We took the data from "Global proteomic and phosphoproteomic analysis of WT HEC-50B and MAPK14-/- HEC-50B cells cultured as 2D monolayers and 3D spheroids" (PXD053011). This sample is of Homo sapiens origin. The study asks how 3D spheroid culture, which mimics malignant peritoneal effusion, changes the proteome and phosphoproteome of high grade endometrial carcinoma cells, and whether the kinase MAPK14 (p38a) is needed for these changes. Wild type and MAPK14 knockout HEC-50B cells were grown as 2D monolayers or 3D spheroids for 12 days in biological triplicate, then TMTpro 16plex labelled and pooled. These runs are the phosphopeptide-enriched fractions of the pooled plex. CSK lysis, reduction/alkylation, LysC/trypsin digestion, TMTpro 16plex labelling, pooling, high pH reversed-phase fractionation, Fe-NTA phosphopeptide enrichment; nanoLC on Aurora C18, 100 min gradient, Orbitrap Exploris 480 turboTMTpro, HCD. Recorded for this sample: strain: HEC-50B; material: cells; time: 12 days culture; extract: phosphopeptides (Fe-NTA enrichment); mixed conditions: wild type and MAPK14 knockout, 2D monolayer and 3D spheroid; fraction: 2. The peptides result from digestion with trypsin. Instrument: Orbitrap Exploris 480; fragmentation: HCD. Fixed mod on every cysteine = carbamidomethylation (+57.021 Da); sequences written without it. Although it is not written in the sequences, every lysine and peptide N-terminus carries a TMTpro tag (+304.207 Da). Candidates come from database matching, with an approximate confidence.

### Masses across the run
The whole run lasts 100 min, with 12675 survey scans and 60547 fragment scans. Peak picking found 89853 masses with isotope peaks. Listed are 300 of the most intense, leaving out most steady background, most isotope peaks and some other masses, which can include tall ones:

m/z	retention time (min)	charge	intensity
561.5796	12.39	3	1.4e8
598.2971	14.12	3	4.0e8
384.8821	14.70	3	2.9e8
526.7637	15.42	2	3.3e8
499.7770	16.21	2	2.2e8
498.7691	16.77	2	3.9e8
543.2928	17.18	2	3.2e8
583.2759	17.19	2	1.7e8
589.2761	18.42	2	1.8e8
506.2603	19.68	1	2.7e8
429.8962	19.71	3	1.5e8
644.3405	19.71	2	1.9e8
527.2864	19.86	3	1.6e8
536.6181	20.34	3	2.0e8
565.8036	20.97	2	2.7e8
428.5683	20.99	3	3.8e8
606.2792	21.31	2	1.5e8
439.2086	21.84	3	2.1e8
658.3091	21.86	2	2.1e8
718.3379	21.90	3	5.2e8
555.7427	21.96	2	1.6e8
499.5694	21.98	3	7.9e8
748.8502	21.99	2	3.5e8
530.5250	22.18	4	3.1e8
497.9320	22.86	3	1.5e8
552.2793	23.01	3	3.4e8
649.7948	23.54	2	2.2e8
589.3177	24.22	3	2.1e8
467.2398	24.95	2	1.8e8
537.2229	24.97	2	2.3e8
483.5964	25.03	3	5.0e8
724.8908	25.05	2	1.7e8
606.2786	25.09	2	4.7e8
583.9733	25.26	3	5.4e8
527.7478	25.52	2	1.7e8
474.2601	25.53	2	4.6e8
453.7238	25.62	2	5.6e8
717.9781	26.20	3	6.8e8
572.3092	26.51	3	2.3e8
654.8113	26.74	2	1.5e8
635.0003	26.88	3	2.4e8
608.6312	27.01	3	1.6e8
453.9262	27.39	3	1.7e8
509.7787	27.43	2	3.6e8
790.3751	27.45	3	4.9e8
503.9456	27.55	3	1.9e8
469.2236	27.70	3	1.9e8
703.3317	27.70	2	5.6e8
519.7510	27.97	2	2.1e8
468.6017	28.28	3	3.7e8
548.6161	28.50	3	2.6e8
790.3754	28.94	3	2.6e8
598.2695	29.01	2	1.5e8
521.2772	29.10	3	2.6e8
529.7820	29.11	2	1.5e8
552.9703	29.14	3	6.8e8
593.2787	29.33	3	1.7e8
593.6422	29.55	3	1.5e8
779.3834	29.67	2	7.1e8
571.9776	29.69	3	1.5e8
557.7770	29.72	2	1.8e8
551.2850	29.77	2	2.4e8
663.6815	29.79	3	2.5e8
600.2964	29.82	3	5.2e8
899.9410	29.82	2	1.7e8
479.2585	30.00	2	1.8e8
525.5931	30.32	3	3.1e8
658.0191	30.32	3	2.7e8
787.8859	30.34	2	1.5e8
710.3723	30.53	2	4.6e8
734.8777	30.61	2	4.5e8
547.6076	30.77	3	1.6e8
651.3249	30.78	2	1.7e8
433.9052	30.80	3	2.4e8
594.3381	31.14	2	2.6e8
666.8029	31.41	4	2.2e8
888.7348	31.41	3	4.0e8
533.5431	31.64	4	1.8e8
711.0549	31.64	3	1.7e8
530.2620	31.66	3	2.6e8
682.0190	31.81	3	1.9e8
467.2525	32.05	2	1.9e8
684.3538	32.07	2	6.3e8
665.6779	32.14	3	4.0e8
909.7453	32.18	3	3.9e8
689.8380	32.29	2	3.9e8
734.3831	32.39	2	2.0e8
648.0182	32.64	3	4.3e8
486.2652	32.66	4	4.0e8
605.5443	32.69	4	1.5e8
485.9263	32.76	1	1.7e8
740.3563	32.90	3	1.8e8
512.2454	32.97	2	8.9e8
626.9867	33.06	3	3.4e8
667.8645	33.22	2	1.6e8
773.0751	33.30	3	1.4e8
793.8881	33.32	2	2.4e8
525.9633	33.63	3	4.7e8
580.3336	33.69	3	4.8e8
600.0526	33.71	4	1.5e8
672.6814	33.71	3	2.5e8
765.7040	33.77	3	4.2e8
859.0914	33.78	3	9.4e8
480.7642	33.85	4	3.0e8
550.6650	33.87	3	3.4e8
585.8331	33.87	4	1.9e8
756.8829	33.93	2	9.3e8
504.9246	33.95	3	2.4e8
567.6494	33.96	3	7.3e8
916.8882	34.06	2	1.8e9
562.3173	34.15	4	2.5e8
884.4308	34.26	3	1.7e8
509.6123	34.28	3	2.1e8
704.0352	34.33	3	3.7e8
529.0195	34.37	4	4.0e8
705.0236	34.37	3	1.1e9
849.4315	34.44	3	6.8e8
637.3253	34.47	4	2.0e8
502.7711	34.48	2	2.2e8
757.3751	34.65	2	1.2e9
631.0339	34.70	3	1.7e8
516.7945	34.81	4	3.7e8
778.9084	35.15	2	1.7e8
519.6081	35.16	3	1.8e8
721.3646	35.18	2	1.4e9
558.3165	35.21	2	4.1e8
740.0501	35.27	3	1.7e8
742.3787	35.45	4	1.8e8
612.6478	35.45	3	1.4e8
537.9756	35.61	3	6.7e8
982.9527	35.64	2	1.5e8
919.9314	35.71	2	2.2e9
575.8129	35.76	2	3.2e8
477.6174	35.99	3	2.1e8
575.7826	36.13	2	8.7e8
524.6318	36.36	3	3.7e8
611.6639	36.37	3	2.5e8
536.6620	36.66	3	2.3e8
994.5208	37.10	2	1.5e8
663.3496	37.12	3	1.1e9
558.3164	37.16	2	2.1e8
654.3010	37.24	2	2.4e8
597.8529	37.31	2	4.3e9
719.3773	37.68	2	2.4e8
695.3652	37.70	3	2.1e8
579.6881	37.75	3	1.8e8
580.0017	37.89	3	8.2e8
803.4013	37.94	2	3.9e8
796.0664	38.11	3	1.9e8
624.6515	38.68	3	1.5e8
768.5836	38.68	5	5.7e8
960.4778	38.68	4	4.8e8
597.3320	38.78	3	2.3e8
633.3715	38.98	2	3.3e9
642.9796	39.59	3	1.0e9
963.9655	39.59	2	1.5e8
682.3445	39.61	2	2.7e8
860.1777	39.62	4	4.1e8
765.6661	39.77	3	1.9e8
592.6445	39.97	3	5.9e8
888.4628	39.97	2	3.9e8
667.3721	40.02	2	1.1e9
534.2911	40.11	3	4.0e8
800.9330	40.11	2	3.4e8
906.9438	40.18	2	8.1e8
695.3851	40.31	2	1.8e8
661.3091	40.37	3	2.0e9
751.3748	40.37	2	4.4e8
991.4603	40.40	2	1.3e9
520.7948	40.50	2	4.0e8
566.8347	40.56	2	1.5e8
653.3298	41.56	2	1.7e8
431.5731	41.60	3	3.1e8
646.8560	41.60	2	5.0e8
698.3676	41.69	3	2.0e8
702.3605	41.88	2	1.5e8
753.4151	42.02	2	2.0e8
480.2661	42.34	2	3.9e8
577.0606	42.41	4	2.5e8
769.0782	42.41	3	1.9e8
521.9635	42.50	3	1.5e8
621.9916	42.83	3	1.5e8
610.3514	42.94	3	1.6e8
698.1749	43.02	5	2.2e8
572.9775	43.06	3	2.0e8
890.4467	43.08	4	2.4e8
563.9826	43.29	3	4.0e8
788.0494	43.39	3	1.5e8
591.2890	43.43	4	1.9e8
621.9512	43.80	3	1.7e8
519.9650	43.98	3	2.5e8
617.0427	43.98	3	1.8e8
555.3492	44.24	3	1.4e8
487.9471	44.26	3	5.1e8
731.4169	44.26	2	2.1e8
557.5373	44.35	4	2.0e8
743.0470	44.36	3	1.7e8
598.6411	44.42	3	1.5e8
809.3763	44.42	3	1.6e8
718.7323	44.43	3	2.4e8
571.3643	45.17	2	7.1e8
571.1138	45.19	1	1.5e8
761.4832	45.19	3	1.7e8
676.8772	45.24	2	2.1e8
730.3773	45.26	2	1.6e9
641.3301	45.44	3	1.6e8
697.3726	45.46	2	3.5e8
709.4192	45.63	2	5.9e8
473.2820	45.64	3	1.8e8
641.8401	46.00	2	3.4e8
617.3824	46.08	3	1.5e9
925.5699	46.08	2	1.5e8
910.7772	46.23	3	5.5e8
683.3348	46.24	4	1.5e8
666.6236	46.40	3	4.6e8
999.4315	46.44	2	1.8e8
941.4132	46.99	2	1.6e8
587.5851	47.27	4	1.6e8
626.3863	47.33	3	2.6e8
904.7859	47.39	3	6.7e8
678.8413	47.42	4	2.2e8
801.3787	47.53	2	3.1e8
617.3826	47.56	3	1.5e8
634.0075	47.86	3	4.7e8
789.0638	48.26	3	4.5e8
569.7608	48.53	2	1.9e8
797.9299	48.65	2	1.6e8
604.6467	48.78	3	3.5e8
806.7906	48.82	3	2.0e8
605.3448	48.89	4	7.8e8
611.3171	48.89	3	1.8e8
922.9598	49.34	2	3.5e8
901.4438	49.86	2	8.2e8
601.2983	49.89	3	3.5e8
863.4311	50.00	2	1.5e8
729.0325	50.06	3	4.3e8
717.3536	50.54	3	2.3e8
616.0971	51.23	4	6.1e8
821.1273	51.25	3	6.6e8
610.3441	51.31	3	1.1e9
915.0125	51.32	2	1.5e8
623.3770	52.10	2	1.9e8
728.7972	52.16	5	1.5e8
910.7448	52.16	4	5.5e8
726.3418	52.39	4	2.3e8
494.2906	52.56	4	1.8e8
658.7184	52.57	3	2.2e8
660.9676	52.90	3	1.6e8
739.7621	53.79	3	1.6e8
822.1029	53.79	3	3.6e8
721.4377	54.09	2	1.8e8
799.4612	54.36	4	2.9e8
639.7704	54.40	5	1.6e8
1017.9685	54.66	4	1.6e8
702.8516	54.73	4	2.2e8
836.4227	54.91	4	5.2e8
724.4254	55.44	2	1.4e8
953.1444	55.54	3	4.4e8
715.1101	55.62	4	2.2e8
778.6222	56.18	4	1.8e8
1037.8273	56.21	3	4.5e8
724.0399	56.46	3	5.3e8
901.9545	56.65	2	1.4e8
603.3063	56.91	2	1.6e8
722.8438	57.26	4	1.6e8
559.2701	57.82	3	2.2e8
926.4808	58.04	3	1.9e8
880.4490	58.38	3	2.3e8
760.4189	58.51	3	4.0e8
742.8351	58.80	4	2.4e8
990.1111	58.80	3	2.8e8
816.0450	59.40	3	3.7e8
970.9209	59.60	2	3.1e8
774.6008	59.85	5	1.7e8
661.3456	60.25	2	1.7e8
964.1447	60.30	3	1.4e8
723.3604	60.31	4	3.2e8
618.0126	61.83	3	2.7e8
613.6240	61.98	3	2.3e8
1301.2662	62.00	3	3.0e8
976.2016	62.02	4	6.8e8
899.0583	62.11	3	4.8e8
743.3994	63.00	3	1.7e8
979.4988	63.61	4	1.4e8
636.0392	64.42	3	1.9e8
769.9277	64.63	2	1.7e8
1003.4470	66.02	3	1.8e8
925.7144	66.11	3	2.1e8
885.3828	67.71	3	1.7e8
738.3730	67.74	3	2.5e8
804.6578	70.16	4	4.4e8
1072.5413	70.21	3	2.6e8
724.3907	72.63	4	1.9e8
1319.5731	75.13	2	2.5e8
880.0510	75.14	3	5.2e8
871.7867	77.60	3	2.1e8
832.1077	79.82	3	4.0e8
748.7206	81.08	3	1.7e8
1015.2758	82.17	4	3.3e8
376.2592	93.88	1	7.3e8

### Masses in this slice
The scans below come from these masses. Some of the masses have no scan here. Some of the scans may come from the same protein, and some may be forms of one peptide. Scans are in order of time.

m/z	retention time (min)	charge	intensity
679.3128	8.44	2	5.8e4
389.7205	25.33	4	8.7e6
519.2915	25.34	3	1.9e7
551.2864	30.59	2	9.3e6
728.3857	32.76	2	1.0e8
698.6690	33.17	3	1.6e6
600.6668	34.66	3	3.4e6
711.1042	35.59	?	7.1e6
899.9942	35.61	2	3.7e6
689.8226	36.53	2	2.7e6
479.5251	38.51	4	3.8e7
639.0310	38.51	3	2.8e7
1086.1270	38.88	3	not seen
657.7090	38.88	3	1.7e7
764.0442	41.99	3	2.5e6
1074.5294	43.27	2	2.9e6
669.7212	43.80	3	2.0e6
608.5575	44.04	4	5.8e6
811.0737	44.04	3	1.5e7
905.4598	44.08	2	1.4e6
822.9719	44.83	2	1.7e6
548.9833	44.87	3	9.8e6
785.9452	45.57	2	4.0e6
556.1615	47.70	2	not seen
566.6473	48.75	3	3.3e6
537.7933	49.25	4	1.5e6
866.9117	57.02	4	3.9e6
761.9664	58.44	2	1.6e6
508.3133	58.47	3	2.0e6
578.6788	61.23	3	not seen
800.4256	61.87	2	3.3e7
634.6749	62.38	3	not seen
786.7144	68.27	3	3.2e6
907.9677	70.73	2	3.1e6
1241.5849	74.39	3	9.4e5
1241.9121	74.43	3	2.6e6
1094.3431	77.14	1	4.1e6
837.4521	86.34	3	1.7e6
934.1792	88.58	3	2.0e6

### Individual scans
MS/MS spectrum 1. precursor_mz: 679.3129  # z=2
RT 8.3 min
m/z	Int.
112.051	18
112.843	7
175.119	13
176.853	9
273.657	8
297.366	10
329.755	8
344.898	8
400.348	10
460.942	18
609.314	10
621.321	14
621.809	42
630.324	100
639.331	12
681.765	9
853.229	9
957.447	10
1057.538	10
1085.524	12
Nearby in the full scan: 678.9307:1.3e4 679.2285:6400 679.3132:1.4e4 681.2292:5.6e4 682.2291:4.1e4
What each peak is: none
Assignment: no peptide assigned

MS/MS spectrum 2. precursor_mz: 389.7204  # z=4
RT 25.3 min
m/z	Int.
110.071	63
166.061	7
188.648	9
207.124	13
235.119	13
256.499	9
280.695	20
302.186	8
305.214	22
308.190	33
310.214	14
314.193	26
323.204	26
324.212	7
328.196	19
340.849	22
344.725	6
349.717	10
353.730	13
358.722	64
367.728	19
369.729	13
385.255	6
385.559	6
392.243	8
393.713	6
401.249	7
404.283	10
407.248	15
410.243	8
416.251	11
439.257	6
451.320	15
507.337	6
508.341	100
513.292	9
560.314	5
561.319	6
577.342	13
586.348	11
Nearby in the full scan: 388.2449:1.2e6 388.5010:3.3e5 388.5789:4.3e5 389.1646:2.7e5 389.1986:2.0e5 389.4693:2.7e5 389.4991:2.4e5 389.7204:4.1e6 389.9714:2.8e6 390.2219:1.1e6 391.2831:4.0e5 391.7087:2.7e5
What each peak is: 508.34 -> y2 | 358.72 -> b4-H3PO4 2+ | 110.07 -> immonium H | 323.20 -> y3 2+ | 305.21 -> whole tag | 280.70 -> b2 2+ | 451.32 -> y1 | 407.25 -> b5-H3PO4 2+ | 235.12 -> internal PH | 207.12 -> internal PH-CO | 404.28 -> b1 | 324.21 -> b3 2+
Assignment: VRSS[Phospho]PHGK
Assignment confidence: good

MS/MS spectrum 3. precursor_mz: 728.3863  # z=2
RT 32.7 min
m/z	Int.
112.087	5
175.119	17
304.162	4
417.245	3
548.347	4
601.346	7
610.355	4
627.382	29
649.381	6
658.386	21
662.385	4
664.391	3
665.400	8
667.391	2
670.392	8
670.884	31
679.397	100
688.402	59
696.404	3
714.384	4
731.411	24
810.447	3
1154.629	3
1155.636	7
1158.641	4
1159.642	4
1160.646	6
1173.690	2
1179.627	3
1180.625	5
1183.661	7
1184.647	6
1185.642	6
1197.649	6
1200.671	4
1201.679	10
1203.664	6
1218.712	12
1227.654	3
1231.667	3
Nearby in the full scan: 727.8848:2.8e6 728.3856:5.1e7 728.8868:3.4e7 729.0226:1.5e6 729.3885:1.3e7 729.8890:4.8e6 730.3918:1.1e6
What each peak is: 679.40 -> parent-H3PO4 2+ | 627.38 -> y5 | 731.41 -> b4-H3PO4 | 175.12 -> y1 | 112.09 -> immonium R-NH3 | 662.39 -> b3 | 548.35 -> b2 | 304.16 -> y2 | 610.36 -> y5-NH3 | 696.40 -> y6-H3PO4 | 810.45 -> y7-H3PO4 | 417.25 -> y3
Assignment: SRNS[Phospho]PLLER
Assignment confidence: firm

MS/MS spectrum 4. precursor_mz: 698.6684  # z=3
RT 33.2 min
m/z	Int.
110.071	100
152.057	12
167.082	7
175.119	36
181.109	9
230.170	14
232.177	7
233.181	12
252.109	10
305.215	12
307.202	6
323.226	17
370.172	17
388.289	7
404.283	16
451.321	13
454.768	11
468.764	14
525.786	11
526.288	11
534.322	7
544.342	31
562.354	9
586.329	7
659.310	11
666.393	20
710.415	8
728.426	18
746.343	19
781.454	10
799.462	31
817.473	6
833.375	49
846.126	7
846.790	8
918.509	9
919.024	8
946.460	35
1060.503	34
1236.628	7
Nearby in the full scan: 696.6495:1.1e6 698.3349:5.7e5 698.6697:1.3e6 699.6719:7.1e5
What each peak is: 110.07 -> immonium H | 833.38 -> y9 | 175.12 -> y1 | 946.46 -> y10 | 1060.50 -> y11 | 544.34 -> b3-H2O | 799.46 -> b6-H3PO4 | 746.34 -> y8 | 728.43 -> b5-H3PO4 | 370.17 -> y3-NH3 | 404.28 -> b1 | 468.76 -> b7-H3PO4 2+ | 305.22 -> whole tag | 526.29 -> b8-H3PO4 2+ M+1 | 525.79 -> b8-H3PO4 2+ | 659.31 -> y7 | 252.11 -> internal HN | 562.35 -> b3
Assignment: VASPS[Phospho]AHNISSSGGAPDR
Assignment confidence: fair
Close rivals: VAS[Phospho]PSAHNISSSGGAPDR (speculative)

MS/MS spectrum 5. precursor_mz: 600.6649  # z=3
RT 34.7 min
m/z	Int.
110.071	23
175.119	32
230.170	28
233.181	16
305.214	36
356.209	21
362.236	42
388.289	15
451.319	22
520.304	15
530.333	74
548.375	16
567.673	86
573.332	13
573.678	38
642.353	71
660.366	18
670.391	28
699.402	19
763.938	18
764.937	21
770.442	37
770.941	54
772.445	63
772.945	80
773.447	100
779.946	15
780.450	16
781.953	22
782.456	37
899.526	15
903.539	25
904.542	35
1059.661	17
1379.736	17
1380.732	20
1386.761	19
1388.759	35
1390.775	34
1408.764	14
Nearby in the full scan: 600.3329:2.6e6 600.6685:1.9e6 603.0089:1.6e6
What each peak is: 567.67 -> parent-H3PO4 3+ | 530.33 -> y7 2+ | 362.24 -> b1 | 305.21 -> whole tag | 175.12 -> y1 | 670.39 -> y11-H3PO4 2+ | 1059.66 -> y7 | 573.33 -> b4
Assignment: GPGGS[Phospho]PGGLQKR picked at isotope +1
Assignment confidence: fair

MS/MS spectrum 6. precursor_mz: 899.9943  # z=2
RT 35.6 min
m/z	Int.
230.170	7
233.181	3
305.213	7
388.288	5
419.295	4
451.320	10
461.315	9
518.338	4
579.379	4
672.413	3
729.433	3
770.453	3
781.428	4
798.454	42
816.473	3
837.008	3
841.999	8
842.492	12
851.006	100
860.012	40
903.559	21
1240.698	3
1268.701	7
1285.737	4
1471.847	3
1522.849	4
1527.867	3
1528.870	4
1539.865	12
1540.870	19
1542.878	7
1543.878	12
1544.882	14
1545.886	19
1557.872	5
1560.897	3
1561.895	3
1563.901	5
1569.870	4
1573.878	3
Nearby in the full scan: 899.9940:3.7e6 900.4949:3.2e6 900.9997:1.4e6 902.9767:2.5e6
What each peak is: 851.01 -> parent-H3PO4 2+ | 798.45 -> b6-H3PO4 | 903.56 -> y6 | 451.32 -> y1 | 461.32 -> b1 | 305.21 -> whole tag | 518.34 -> b2 | 579.38 -> y2 | 672.41 -> b4 | 729.43 -> b5 | 1240.70 -> y11-H3PO4
Assignment: RGPGGS[Phospho]PGGLQK
Assignment confidence: firm

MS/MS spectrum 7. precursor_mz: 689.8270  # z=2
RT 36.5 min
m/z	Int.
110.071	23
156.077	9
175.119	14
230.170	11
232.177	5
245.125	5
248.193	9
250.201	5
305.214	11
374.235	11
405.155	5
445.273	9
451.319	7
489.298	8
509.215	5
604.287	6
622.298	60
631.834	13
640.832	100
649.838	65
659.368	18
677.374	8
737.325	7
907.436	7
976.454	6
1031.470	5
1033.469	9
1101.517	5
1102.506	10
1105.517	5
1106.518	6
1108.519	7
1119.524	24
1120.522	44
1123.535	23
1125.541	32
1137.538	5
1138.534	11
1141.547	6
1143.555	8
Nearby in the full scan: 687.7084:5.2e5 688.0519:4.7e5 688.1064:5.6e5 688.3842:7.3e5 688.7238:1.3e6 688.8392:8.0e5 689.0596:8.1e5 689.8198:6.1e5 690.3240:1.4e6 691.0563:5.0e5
What each peak is: 640.83 -> parent-H3PO4 2+ | 622.30 -> y5 | 659.37 -> b4-H3PO4 | 175.12 -> y1 | 305.21 -> whole tag | 445.27 -> b2-H3PO4 | 907.44 -> y8 | 737.33 -> y6 | 604.29 -> y5-H2O | 245.13 -> y2-NH3 | 405.16 -> y3-NH3 | 509.22 -> y4
Assignment: S[Phospho]AVDLSCSR
Assignment confidence: good

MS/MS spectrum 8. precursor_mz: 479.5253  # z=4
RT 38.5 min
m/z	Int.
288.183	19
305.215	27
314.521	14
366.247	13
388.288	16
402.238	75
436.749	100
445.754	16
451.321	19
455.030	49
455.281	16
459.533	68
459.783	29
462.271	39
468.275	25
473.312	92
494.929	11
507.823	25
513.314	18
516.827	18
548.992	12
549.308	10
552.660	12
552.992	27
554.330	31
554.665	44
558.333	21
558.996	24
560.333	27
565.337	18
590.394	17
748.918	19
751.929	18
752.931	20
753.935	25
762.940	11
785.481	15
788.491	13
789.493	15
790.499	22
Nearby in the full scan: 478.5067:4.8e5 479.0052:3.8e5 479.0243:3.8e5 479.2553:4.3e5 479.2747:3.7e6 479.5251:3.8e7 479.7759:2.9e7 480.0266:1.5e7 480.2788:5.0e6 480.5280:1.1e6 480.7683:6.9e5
What each peak is: 436.75 -> b5-H3PO4 2+ | 473.31 -> y5 2+ | 402.24 -> b4 2+ | 455.03 -> parent-H3PO4 4+ | 305.22 -> whole tag | 507.82 -> y6-H3PO4 2+ | 558.33 -> b2-NH3 | 748.92 -> y9 2+ | 451.32 -> y1 | 288.18 -> b2 2+ | 565.34 -> y7-H3PO4 2+ | 590.39 -> y2-NH3 | 455.28 -> parent-H3PO4 4+ M+1 | 549.31 -> b7-H3PO4 2+
Assignment: NRLDS[Phospho]PQIRK
Assignment confidence: firm

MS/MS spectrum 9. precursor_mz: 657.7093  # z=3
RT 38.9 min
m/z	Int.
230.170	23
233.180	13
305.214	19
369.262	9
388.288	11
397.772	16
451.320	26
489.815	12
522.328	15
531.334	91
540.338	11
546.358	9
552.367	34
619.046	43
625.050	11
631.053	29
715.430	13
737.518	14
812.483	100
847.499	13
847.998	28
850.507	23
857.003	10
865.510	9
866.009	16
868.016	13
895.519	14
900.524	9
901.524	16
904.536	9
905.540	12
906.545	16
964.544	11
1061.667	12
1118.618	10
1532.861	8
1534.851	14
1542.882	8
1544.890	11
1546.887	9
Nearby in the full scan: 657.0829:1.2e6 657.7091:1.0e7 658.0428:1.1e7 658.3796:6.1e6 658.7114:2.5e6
What each peak is: 812.48 -> y4 | 531.33 -> b5-H3PO4 2+ | 552.37 -> y2 | 451.32 -> y1 | 305.21 -> whole tag | 397.77 -> b2 2+ | 895.52 -> y5-H3PO4 | 737.52 -> b1 | 715.43 -> y3 | 1061.67 -> b5-H3PO4 | 489.82 -> b4 2+ | 625.05 -> parent-H3PO4 3+ | 369.26 -> b1 2+
Assignment: KGPST[Phospho]PYTK
Assignment confidence: firm

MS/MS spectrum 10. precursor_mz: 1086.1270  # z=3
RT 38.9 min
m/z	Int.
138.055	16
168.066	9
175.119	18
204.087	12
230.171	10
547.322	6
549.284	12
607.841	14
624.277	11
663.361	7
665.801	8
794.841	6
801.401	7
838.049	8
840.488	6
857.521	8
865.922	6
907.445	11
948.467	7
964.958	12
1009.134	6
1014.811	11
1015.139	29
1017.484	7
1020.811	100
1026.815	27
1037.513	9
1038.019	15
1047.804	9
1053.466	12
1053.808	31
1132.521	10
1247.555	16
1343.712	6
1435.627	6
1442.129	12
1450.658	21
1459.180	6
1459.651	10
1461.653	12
What each peak is: 1053.81 -> parent-H3PO4 3+ M+1 | 175.12 -> y1 | 1247.56 -> b8-H3PO4 | 607.84 -> y7 2+ | 549.28 -> b2 | 1053.47 -> parent-H3PO4 3+ | 964.96 -> y13-H3PO4 2+ | 624.28 -> b8-H3PO4 2+ | 907.45 -> y12-H3PO4 2+ | 1132.52 -> b7-H3PO4 | 857.52 -> y4 | 1017.48 -> b6-H3PO4 | 663.36 -> y8-H2O 2+ | 948.47 -> b5 | 801.40 -> y10 2+ | 840.49 -> y4-NH3 | 865.92 -> y11 2+ | 1343.71 -> y8
Assignment: EDRENS[Phospho]DDT[Phospho]EEEEEEVSYKR
Assignment confidence: firm

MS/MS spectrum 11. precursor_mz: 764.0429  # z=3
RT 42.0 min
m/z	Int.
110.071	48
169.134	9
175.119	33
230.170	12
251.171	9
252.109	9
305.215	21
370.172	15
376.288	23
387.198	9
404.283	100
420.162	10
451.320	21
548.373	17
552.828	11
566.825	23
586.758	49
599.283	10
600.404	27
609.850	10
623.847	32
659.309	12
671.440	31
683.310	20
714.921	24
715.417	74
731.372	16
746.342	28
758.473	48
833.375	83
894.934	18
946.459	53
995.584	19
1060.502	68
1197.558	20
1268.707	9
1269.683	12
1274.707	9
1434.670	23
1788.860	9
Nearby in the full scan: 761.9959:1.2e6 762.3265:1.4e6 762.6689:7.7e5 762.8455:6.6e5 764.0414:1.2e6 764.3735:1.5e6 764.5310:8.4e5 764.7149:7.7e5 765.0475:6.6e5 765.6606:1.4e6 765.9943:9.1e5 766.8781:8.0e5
What each peak is: 404.28 -> b1 | 833.38 -> y9 | 1060.50 -> y11 | 946.46 -> y10 | 110.07 -> immonium H | 758.47 -> b5 | 175.12 -> y1 | 623.85 -> b10-H3PO4 2+ | 671.44 -> b4 | 746.34 -> y8 | 600.40 -> b3 | 1434.67 -> y15-H3PO4 | 566.83 -> b9-H3PO4 2+ | 376.29 -> a1 | 305.22 -> whole tag | 1197.56 -> y12 | 995.58 -> b8-H3PO4 | 894.93 -> y19-H3PO4 2+ | 370.17 -> y3-NH3 | 659.31 -> y7 | 599.28 -> y12 2+ | 252.11 -> internal HN | 387.20 -> y3 | 1788.86 -> y19-H3PO4
Assignment: VPVASPS[Phospho]AHNISSSGGAPDR
Assignment confidence: good

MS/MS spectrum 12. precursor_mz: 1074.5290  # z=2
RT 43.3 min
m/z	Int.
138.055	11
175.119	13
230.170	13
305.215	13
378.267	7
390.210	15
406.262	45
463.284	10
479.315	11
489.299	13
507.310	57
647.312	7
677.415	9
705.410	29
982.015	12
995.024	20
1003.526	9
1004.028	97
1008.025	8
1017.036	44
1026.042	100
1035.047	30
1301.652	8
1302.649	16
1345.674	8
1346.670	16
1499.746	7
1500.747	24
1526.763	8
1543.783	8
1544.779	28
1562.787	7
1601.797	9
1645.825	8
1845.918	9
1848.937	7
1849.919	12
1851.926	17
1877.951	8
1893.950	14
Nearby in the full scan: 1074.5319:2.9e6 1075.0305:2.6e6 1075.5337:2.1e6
What each peak is: 507.31 -> b2 | 406.26 -> b1 | 705.41 -> b4 | 390.21 -> y3 | 175.12 -> y1 | 305.22 -> whole tag | 489.30 -> b2-H2O | 479.32 -> a2 | 677.42 -> a4 | 1345.67 -> y13-H3PO4 | 1543.78 -> y15-H3PO4 | 378.27 -> a1 | 647.31 -> y6-H3PO4
Assignment: TTPTPSTNSVLSTS[Phospho]TNR
Assignment confidence: tentative
Close rivals: TTPTPSTNSVLS[Phospho]TSTNR (speculative); TTPTPSTNSVLST[Phospho]STNR (speculative); TTPTPS[Phospho]TNSVLSTSTNR (speculative)

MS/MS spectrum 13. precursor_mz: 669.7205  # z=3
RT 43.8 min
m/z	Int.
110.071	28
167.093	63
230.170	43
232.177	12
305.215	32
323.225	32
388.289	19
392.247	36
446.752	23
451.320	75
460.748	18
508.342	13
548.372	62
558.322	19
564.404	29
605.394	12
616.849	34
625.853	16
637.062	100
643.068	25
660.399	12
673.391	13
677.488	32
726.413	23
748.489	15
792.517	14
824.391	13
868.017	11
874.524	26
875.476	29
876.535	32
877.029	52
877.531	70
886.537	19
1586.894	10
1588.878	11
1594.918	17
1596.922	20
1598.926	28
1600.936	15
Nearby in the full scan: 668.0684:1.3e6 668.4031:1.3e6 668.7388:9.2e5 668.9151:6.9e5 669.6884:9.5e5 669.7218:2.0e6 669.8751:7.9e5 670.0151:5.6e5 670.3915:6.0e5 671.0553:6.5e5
What each peak is: 637.06 -> parent-H3PO4 3+ | 451.32 -> y1 | 392.25 -> b1 | 616.85 -> b6-H3PO4 2+ | 677.49 -> y3 | 305.22 -> whole tag | 564.40 -> y2 | 110.07 -> immonium H | 792.52 -> y4 | 673.39 -> b7-H3PO4 2+
Assignment: SKSS[Phospho]HDLLK
Assignment confidence: tentative
Close rivals: SKS[Phospho]SHDLLK (tentative); S[Phospho]KSSHDLLK (speculative)

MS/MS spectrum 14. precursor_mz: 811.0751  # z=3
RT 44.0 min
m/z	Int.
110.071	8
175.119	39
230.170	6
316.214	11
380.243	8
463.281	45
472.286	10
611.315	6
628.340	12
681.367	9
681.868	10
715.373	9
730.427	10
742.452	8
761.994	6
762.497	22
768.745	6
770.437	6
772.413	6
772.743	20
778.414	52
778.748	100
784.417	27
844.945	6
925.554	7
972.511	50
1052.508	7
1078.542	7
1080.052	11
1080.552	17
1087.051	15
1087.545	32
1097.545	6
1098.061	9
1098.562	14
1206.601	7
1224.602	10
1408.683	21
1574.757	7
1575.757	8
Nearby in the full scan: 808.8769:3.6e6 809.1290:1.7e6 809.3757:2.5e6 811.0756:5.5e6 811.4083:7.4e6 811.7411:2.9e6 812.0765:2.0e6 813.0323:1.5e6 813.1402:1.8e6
What each peak is: 778.75 -> parent-H3PO4 3+ M+1 | 778.41 -> parent-H3PO4 3+ | 972.51 -> y9 | 463.28 -> b6-H3PO4 2+ | 175.12 -> y1 | 1087.55 -> y10 | 1408.68 -> y13 | 628.34 -> y5 | 316.21 -> b3 2+ | 681.87 -> b10-H3PO4 2+ M+1 | 1224.60 -> y11 | 681.37 -> b10-H3PO4 2+ | 715.37 -> y6 | 380.24 -> b4 2+ | 110.07 -> immonium H | 742.45 -> b4-NH3 | 1575.76 -> y15-H3PO4 M+1 | 925.55 -> b6-H3PO4 | 1574.76 -> y15-H3PO4 | 611.32 -> y5-NH3
Assignment: GLRQPS[Phospho]PSHDGSLSPLQDR
Assignment confidence: firm

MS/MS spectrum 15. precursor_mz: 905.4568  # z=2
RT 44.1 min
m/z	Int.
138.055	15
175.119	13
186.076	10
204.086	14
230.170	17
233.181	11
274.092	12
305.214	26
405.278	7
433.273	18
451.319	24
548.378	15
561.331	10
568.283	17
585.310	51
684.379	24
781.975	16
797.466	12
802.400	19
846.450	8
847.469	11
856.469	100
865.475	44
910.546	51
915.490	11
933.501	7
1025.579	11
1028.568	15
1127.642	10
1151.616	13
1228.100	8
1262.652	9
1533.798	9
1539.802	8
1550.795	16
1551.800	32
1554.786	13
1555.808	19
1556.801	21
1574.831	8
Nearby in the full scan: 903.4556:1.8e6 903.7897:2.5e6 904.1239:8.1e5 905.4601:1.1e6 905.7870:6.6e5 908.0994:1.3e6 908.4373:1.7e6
What each peak is: 856.47 -> parent-H3PO4 2+ | 585.31 -> y6 | 910.55 -> y9 | 305.21 -> whole tag | 684.38 -> y7 | 802.40 -> b5-H3PO4 | 433.27 -> b1 | 568.28 -> y6-NH3 | 1028.57 -> b7-H3PO4 | 1151.62 -> y12-H3PO4 | 175.12 -> y1 | 797.47 -> y8 | 915.49 -> b6-H3PO4 | 1025.58 -> y10 | 561.33 -> b2 | 1127.64 -> b8-H3PO4 | 405.28 -> a1
Assignment: QQGS[Phospho]DLIVPAGGQR
Assignment confidence: good

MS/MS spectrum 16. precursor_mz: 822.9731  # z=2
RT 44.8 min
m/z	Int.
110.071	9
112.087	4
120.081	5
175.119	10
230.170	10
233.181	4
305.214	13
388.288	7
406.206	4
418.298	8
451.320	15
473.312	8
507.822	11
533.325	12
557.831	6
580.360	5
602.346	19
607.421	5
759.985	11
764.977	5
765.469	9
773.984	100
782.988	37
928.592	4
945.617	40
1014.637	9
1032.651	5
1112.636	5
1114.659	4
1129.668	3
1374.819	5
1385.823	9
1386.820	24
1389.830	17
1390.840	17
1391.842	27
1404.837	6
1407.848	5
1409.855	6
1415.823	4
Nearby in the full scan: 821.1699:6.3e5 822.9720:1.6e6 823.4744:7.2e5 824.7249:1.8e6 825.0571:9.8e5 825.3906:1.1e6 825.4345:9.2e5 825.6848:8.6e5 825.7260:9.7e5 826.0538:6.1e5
What each peak is: 773.98 -> parent-H3PO4 2+ | 945.62 -> y5 | 602.35 -> b3-H3PO4 | 451.32 -> y1 | 305.21 -> whole tag | 533.33 -> b2 | 507.82 -> y6-H3PO4 2+ | 1014.64 -> y6-H3PO4 | 473.31 -> y5 2+ | 418.30 -> b1 | 607.42 -> y2 | 112.09 -> immonium R-NH3 | 928.59 -> y5-NH3 | 1129.67 -> y7-H3PO4
Assignment: LDS[Phospho]PQIRK
Assignment confidence: good

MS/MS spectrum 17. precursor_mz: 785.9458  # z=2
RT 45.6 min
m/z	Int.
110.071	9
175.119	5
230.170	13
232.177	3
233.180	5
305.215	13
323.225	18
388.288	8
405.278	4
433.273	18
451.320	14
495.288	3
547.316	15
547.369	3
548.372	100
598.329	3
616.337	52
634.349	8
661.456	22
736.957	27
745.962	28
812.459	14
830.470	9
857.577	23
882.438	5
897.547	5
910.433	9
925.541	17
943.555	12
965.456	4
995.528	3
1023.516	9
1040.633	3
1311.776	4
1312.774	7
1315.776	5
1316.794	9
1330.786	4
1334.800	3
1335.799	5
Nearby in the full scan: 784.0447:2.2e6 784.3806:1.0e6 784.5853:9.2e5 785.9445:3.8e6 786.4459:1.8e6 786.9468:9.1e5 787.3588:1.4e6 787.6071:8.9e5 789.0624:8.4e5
What each peak is: 548.37 -> y2 | 616.34 -> b3-H3PO4 | 736.96 -> parent-H3PO4 2+ | 857.58 -> y5 | 661.46 -> y3 | 433.27 -> b1 | 925.54 -> b6-H3PO4 | 547.32 -> b2 | 451.32 -> y1 | 812.46 -> b5-H3PO4 | 305.22 -> whole tag | 910.43 -> b5 | 1023.52 -> b6 | 882.44 -> a5 | 405.28 -> a1 | 1040.63 -> y7-H3PO4 | 995.53 -> a6
Assignment: QNS[Phospho]PVLPK
Assignment confidence: firm

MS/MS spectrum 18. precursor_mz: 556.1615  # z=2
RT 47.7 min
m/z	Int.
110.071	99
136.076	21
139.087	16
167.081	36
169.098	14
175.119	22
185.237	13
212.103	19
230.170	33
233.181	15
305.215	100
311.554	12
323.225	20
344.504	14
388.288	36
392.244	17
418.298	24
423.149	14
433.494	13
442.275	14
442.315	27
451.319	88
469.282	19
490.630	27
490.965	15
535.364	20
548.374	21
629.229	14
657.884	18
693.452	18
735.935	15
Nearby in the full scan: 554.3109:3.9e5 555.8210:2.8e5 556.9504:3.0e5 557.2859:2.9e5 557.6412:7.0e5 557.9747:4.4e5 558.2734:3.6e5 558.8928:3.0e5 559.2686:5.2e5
What each peak is: none
Assignment: unidentified

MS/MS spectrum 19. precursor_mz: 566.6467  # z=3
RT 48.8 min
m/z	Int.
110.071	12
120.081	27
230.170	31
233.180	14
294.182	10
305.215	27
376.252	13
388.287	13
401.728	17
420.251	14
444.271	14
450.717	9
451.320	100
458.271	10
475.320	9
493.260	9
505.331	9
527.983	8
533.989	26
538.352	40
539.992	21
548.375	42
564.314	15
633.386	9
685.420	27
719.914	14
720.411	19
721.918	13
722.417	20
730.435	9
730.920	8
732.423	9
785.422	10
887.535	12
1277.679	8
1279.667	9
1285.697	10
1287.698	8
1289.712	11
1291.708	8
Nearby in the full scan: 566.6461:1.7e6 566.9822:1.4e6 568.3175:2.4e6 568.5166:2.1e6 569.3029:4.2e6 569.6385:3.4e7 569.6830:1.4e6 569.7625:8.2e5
What each peak is: 451.32 -> y1 | 538.35 -> y2 | 685.42 -> y3 | 305.22 -> whole tag | 120.08 -> immonium F | 533.99 -> parent-H3PO4 3+ | 401.73 -> b6-H3PO4 2+ | 458.27 -> b7-H3PO4 2+ | 450.72 -> b6 2+
Assignment: RGASGS[Phospho]IFSK
Assignment confidence: tentative
Close rivals: RGAS[Phospho]GSIFSK (speculative)

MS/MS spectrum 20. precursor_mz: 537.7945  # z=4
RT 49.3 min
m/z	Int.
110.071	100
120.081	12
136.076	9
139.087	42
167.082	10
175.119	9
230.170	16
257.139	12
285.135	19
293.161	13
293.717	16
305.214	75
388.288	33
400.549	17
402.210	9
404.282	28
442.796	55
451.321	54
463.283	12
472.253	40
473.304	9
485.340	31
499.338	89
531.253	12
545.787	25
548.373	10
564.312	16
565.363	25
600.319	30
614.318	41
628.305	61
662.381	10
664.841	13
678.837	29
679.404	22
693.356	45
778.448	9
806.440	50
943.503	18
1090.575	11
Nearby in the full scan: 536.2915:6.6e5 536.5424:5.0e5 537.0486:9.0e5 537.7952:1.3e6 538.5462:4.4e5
What each peak is: 110.07 -> immonium H | 305.21 -> whole tag | 451.32 -> y1 | 806.44 -> b4 | 693.36 -> b3 | 614.32 -> b7 2+ | 472.25 -> b5 2+ | 678.84 -> b8 2+ | 404.28 -> b1 | 565.36 -> y2 | 545.79 -> b6 2+ | 679.40 -> y3 | 285.14 -> internal HF | 943.50 -> b5 | 564.31 -> b2 | 120.08 -> immonium F | 257.14 -> internal HF-CO | 1090.58 -> b6 | 662.38 -> y3-NH3 | 778.45 -> a4
Assignment: VCEIHFHEINNK
Assignment confidence: firm

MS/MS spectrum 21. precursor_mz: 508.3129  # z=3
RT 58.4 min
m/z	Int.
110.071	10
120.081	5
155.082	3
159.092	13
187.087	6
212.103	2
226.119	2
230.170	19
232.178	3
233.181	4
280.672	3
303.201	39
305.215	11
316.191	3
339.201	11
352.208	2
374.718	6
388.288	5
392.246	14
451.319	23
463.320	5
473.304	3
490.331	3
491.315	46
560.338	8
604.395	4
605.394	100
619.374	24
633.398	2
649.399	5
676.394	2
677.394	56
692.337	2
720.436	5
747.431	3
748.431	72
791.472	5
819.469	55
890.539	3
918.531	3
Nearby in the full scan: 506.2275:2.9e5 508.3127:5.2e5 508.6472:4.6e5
What each peak is: 605.39 -> y3 | 748.43 -> b4 | 677.39 -> b3 | 819.47 -> b5 | 491.32 -> b2 | 303.20 -> y3 2+ | 451.32 -> y1 | 392.25 -> b1 | 159.09 -> immonium W | 305.22 -> whole tag | 339.20 -> internal AAVP | 649.40 -> a3 | 791.47 -> a5 | 720.44 -> a4 | 463.32 -> a2 | 918.53 -> b6 | 473.30 -> b2-H2O | 490.33 -> y2-H2O | 155.08 -> internal PG | 890.54 -> a6
Assignment: SVWAAVPGK
Assignment confidence: firm

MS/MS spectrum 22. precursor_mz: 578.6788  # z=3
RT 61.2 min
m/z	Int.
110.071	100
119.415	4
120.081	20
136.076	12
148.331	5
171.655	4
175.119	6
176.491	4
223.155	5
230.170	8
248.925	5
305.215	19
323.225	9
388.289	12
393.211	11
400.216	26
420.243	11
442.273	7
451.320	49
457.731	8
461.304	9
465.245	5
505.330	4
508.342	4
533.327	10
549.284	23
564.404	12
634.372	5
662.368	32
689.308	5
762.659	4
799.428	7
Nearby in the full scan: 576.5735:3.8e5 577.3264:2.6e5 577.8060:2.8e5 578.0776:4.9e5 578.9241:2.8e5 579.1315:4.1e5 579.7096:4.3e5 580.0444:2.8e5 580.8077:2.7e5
What each peak is: none
Assignment: none found

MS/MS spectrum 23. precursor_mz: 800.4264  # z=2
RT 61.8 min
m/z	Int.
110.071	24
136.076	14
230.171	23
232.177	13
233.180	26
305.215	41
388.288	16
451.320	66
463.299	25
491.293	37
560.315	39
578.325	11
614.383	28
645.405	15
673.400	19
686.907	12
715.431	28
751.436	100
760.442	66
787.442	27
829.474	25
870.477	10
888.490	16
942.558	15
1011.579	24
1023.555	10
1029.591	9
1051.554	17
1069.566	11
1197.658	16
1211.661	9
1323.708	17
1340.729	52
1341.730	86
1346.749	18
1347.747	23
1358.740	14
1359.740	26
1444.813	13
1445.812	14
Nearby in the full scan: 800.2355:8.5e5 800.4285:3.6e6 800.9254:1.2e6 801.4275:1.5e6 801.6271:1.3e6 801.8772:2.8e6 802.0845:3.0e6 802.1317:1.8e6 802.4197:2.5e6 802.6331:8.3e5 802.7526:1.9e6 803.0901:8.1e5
What each peak is: 751.44 -> parent-H3PO4 2+ | 451.32 -> y1 | 305.22 -> whole tag | 560.32 -> b2-H3PO4 | 491.29 -> b1 | 715.43 -> y3 | 614.38 -> y2 | 787.44 -> b4-H3PO4 | 829.47 -> y4 | 463.30 -> a1 | 1011.58 -> y6-H3PO4 | 673.40 -> b3-H3PO4 | 1051.55 -> b6-H3PO4 | 888.49 -> b5-H3PO4 | 942.56 -> y5 | 136.08 -> immonium Y
Assignment: WS[Phospho]LNTYK
Assignment confidence: firm

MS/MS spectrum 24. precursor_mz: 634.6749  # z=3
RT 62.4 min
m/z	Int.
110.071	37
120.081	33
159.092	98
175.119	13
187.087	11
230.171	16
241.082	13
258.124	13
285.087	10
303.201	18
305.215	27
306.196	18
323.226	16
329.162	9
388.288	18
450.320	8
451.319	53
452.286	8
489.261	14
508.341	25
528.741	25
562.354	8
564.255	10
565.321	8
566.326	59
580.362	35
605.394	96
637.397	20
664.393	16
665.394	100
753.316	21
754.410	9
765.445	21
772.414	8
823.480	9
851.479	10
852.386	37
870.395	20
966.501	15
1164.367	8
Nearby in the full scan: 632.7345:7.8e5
Compared with scan 21, the neutral mass is about 379.09 Da heavier. Shared peaks include that scan's y1, y3 and y3 2+. Shifted by that mass: scan 21's b2 to 870.40 (b5 here).
What each peak is: 159.09 -> immonium W | 605.39 -> y3 | 451.32 -> y1 | 852.39 -> b5-H2O | 305.22 -> whole tag | 508.34 -> y2 | 753.32 -> b4-H2O | 870.40 -> b5 | 303.20 -> y3 2+ | 489.26 -> b2-H3PO4 | 329.16 -> internal WAA | 772.41 -> b5-H3PO4
Assignment: DS[Phospho]PSVWAAVPGK
Assignment confidence: good

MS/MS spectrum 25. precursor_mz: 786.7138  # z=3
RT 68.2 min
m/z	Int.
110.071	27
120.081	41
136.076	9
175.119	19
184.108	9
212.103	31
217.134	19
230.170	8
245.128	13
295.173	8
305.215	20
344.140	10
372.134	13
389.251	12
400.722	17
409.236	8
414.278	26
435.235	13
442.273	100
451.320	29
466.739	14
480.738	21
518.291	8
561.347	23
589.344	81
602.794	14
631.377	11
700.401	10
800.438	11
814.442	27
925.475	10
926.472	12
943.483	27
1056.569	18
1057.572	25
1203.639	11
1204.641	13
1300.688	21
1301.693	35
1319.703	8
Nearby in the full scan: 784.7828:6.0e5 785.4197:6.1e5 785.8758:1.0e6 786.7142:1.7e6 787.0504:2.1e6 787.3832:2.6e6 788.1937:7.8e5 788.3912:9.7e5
What each peak is: 442.27 -> b1 | 589.34 -> b2 | 120.08 -> immonium F | 212.10 -> internal PN | 814.44 -> y7-H3PO4 | 110.07 -> immonium H | 943.48 -> y8-H3PO4 | 414.28 -> a1 | 561.35 -> a2 | 1300.69 -> y11-H3PO4 | 480.74 -> b5 2+ | 305.22 -> whole tag | 175.12 -> y1 | 217.13 -> internal FP-CO | 1056.57 -> y9-H3PO4 | 400.72 -> b4 2+ | 602.79 -> b7 2+ | 245.13 -> internal FP | 1204.64 -> y10-H3PO4 M+1 | 372.13 -> internal PNC | 389.25 -> y3 | 800.44 -> b4 | 1203.64 -> y10-H3PO4 | 631.38 -> y5 | 700.40 -> y6-H3PO4 | 184.11 -> internal PN-CO | 295.17 -> b2 2+ | 518.29 -> y4
Assignment: HFPNCPFLENS[Phospho]LETLR
Assignment confidence: firm

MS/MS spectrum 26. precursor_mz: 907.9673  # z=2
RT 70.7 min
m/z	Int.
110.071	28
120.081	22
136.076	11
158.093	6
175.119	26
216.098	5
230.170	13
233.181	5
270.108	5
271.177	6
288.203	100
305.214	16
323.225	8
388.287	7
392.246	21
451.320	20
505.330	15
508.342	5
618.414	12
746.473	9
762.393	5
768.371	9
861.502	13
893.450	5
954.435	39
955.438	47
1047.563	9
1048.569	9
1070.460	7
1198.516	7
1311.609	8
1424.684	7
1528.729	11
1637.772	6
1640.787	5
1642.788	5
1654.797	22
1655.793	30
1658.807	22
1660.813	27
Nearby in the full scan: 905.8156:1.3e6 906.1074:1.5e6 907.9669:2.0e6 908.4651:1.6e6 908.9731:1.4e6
What each peak is: 288.20 -> y2 | 954.44 -> y8 | 175.12 -> y1 | 120.08 -> immonium F | 392.25 -> b1 | 305.21 -> whole tag | 505.33 -> b2 | 861.50 -> b5 | 618.41 -> b3 | 768.37 -> y6 | 1048.57 -> b7 M+1 | 1047.56 -> b7 | 746.47 -> b4 | 271.18 -> y2-NH3 | 158.09 -> y1-NH3
Assignment: SLLQDGEFSMDLR
Assignment confidence: firm

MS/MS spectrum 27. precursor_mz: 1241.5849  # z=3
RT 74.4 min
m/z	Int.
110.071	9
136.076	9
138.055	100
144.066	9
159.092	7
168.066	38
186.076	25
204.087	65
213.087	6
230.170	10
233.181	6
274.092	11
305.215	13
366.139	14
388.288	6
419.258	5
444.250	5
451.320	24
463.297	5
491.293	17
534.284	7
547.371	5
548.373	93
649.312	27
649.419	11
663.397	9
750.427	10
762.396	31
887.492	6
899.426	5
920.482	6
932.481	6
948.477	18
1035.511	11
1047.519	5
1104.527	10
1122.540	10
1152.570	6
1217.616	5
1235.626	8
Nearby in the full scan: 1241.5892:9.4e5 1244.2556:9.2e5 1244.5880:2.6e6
What each peak is: 548.37 -> y2 | 762.40 -> b4 | 649.31 -> b3 | 451.32 -> y1 | 948.48 -> b5 | 305.22 -> whole tag | 1035.51 -> b6 | 750.43 -> y4 | 1122.54 -> b7 | 1104.53 -> b7-H2O | 663.40 -> y3 | 110.07 -> immonium H | 1235.63 -> b8 | 534.28 -> b2 | 159.09 -> immonium W | 920.48 -> a5 | 887.49 -> y5 | 213.09 -> internal DP | 1047.52 -> y6 | 419.26 -> b1 | 1217.62 -> b8-H2O | 444.25 -> y5 2+ | 899.43 -> y14 2+
Assignment: NDDLWSSLSNSCLESDFTSGGVCHSDPK
Assignment confidence: firm

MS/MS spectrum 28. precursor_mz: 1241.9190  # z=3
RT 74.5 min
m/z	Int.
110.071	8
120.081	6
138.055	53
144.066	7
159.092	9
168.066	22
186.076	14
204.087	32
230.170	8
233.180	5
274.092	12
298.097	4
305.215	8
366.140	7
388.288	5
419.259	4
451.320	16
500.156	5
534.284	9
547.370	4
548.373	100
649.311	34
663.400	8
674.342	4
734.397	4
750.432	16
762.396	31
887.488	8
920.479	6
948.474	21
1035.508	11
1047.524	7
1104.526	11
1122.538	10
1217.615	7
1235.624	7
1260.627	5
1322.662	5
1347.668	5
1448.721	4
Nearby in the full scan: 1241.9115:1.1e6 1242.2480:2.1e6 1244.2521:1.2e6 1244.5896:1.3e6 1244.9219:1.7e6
What each peak is: 548.37 -> y2 | 649.31 -> b3 | 762.40 -> b4 | 948.47 -> b5 | 451.32 -> y1 | 750.43 -> y4 | 1104.53 -> b7-H2O | 1035.51 -> b6 | 1122.54 -> b7 | 534.28 -> b2 | 159.09 -> immonium W | 110.07 -> immonium H | 887.49 -> y5 | 663.40 -> y3 | 305.22 -> whole tag | 1217.62 -> b8-H2O | 1235.62 -> b8 | 1047.52 -> y6 | 920.48 -> a5 | 120.08 -> immonium F | 1322.66 -> b9 | 500.16 -> internal CHSD | 1347.67 -> y10 | 1260.63 -> y9 | 419.26 -> b1 | 298.10 -> internal CH | 734.40 -> a4 | 674.34 -> y10 2+ | 1448.72 -> y11
Assignment: NDDLWSSLSNSCLESDFTSGGVCHSDPK picked at isotope +1
Assignment confidence: good

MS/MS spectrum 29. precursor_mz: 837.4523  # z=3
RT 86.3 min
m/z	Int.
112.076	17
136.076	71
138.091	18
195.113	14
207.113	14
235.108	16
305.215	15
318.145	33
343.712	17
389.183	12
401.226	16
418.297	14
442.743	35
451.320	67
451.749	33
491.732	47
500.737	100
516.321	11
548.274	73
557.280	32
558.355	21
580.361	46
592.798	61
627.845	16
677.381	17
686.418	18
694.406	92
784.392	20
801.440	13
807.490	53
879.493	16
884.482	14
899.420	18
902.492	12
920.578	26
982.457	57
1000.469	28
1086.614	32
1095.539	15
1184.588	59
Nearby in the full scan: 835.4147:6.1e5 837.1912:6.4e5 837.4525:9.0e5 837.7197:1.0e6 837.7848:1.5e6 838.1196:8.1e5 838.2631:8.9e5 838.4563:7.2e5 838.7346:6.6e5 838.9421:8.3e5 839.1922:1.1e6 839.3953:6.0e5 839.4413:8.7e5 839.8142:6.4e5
What each peak is: 694.41 -> y3 | 136.08 -> immonium Y | 451.32 -> y1 | 1184.59 -> b8 | 982.46 -> b6-H2O | 807.49 -> y4 | 580.36 -> y2 | 1086.61 -> b8-H3PO4 | 1000.47 -> b6 | 920.58 -> y5 | 558.36 -> b3-H3PO4 | 784.39 -> b4 | 686.42 -> b4-H3PO4 | 899.42 -> b5 | 677.38 -> y3-NH3 | 235.11 -> internal AY | 305.22 -> whole tag | 1095.54 -> b7-H2O | 418.30 -> b1 | 207.11 -> internal AY-CO | 801.44 -> b5-H3PO4 | 902.49 -> b6-H3PO4
Assignment: IS[Phospho]AQDTLAYATALLNEK
Assignment confidence: firm

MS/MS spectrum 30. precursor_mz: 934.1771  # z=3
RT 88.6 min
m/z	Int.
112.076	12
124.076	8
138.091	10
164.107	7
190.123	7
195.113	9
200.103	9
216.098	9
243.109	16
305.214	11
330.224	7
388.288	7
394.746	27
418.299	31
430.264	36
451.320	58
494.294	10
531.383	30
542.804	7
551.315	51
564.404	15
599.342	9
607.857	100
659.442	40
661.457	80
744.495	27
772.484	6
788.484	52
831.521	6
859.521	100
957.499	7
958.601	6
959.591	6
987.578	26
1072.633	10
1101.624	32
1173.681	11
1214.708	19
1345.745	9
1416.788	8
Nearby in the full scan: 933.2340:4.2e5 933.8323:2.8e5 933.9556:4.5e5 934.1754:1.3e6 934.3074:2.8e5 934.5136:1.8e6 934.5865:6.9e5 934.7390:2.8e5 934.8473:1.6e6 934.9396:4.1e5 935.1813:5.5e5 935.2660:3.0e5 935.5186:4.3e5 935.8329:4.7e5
What each peak is: 859.52 -> b5 | 661.46 -> y3 | 451.32 -> y1 | 788.48 -> b4 | 659.44 -> b3 | 430.26 -> y5-H3PO4 2+ | 1101.62 -> b7 | 418.30 -> b1 | 531.38 -> b2 | 744.50 -> y4-H3PO4 | 987.58 -> b6 | 1214.71 -> b8 | 243.11 -> internal QN | 564.40 -> y2 | 1173.68 -> y8-H3PO4 | 305.21 -> whole tag | 1072.63 -> y7-H3PO4 | 1345.75 -> b9 | 216.10 -> internal TN | 200.10 -> internal AQ | 1416.79 -> b10 | 957.50 -> y5 | 959.59 -> a6 | 831.52 -> a5
Assignment: ILQEAQNLMALTNVDT[Phospho]PLK
Assignment confidence: firm

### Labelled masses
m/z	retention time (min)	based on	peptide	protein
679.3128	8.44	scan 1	not assigned	-
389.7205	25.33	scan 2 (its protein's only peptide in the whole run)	VRSS[Phospho]PHGK	CRKL (rests on one peptide)
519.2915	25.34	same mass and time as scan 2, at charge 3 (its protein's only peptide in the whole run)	VRSS[Phospho]PHGK	CRKL (rests on one peptide)
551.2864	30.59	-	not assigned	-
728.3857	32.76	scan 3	SRNS[Phospho]PLLER	MARK2
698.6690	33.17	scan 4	VASPS[Phospho]AHNISSSGGAPDR (site uncertain)	MARK2
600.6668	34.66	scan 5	GPGGS[Phospho]PGGLQKR picked at isotope +1 (uncertain)	PPP1R14A, if the peptide is right
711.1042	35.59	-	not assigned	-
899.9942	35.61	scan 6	RGPGGS[Phospho]PGGLQK	PPP1R14A
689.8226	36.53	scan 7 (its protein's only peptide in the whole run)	S[Phospho]AVDLSCSR	PKP3 (rests on one peptide)
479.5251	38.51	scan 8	NRLDS[Phospho]PQIRK	SRGAP2
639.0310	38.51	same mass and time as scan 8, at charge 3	NRLDS[Phospho]PQIRK	SRGAP2
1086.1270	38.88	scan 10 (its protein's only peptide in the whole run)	EDRENS[Phospho]DDT[Phospho]EEEEEEVSYKR	ZNF652 (rests on one peptide)
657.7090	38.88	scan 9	KGPST[Phospho]PYTK	SMARCC2
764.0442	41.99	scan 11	VPVASPS[Phospho]AHNISSSGGAPDR	MARK2
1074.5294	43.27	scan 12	TTPTPSTNSVLSTS[Phospho]TNR (only a guess)	MARK2, if the peptide is right
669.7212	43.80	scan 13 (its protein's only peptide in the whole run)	SKSS[Phospho]HDLLK (site uncertain)	CWC27 (rests on one peptide)
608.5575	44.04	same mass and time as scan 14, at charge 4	GLRQPS[Phospho]PSHDGSLSPLQDR	PPP1R14A
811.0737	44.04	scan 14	GLRQPS[Phospho]PSHDGSLSPLQDR	PPP1R14A
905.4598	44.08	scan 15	QQGS[Phospho]DLIVPAGGQR	ARFIP1
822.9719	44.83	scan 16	LDS[Phospho]PQIRK	SRGAP2
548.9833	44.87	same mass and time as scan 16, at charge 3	LDS[Phospho]PQIRK	SRGAP2
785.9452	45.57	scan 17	QNS[Phospho]PVLPK	USP24
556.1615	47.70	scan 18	not assigned	-
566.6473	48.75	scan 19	RGASGS[Phospho]IFSK (site uncertain)	MARK2
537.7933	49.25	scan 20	VCEIHFHEINNK	MSI2 (or a close relative)
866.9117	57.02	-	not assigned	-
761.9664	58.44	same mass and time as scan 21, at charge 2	SVWAAVPGK	PFN1
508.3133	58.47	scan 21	SVWAAVPGK	PFN1
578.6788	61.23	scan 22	not assigned	-
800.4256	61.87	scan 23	WS[Phospho]LNTYK	ARFIP1
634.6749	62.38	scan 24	DS[Phospho]PSVWAAVPGK	PFN1
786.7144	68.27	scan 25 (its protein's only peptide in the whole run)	HFPNCPFLENS[Phospho]LETLR	BIRC2 (rests on one peptide)
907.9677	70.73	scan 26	SLLQDGEFSMDLR	PFN1
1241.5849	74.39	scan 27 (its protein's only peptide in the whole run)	NDDLWSSLSNSCLESDFTSGGVCHSDPK	ERAP2 (rests on one peptide)
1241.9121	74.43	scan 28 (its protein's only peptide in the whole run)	NDDLWSSLSNSCLESDFTSGGVCHSDPK picked at isotope +1	ERAP2 (rests on one peptide)
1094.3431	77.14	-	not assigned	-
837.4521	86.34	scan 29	IS[Phospho]AQDTLAYATALLNEK	USP24
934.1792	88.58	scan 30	ILQEAQNLMALTNVDT[Phospho]PLK	CDC5L

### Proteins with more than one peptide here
- Scans 3, 4, 11 and 19: 4 peptides of Serine/threonine-protein kinase MARK2 (MARK2, Q7KZI7). These scans cover residues 483-491, 565-584 and 628-637 of its 788 residues. Scan 12 may belong here too.
- Scans 6 and 14: 2 peptides of Protein phosphatase 1 regulatory subunit 14A (PPP1R14A, Q96A00). These scans cover residues 21-32 and 123-141 of its 147 residues. Scan 5 may belong here too.
- Scans 8 and 16: 2 peptides of SLIT-ROBO Rho GTPase-activating protein 2 (SRGAP2, O75044). These scans cover residues 912-921 of its 1071 residues.
- Scans 15 and 23: 2 peptides of Arfaptin-1 (ARFIP1, P53367). These scans cover residues 90-103 and 131-137 of its 373 residues.
- Scans 17 and 29: 2 peptides of Ubiquitin carboxyl-terminal hydrolase 24 (USP24, Q9UPU5). These scans cover residues 2045-2052 and 2560-2576 of its 2620 residues.
- Scans 21, 24 and 26: 3 peptides of Profilin-1 (PFN1, P07737). These scans cover residues 27-38 and 77-89 of its 140 residues.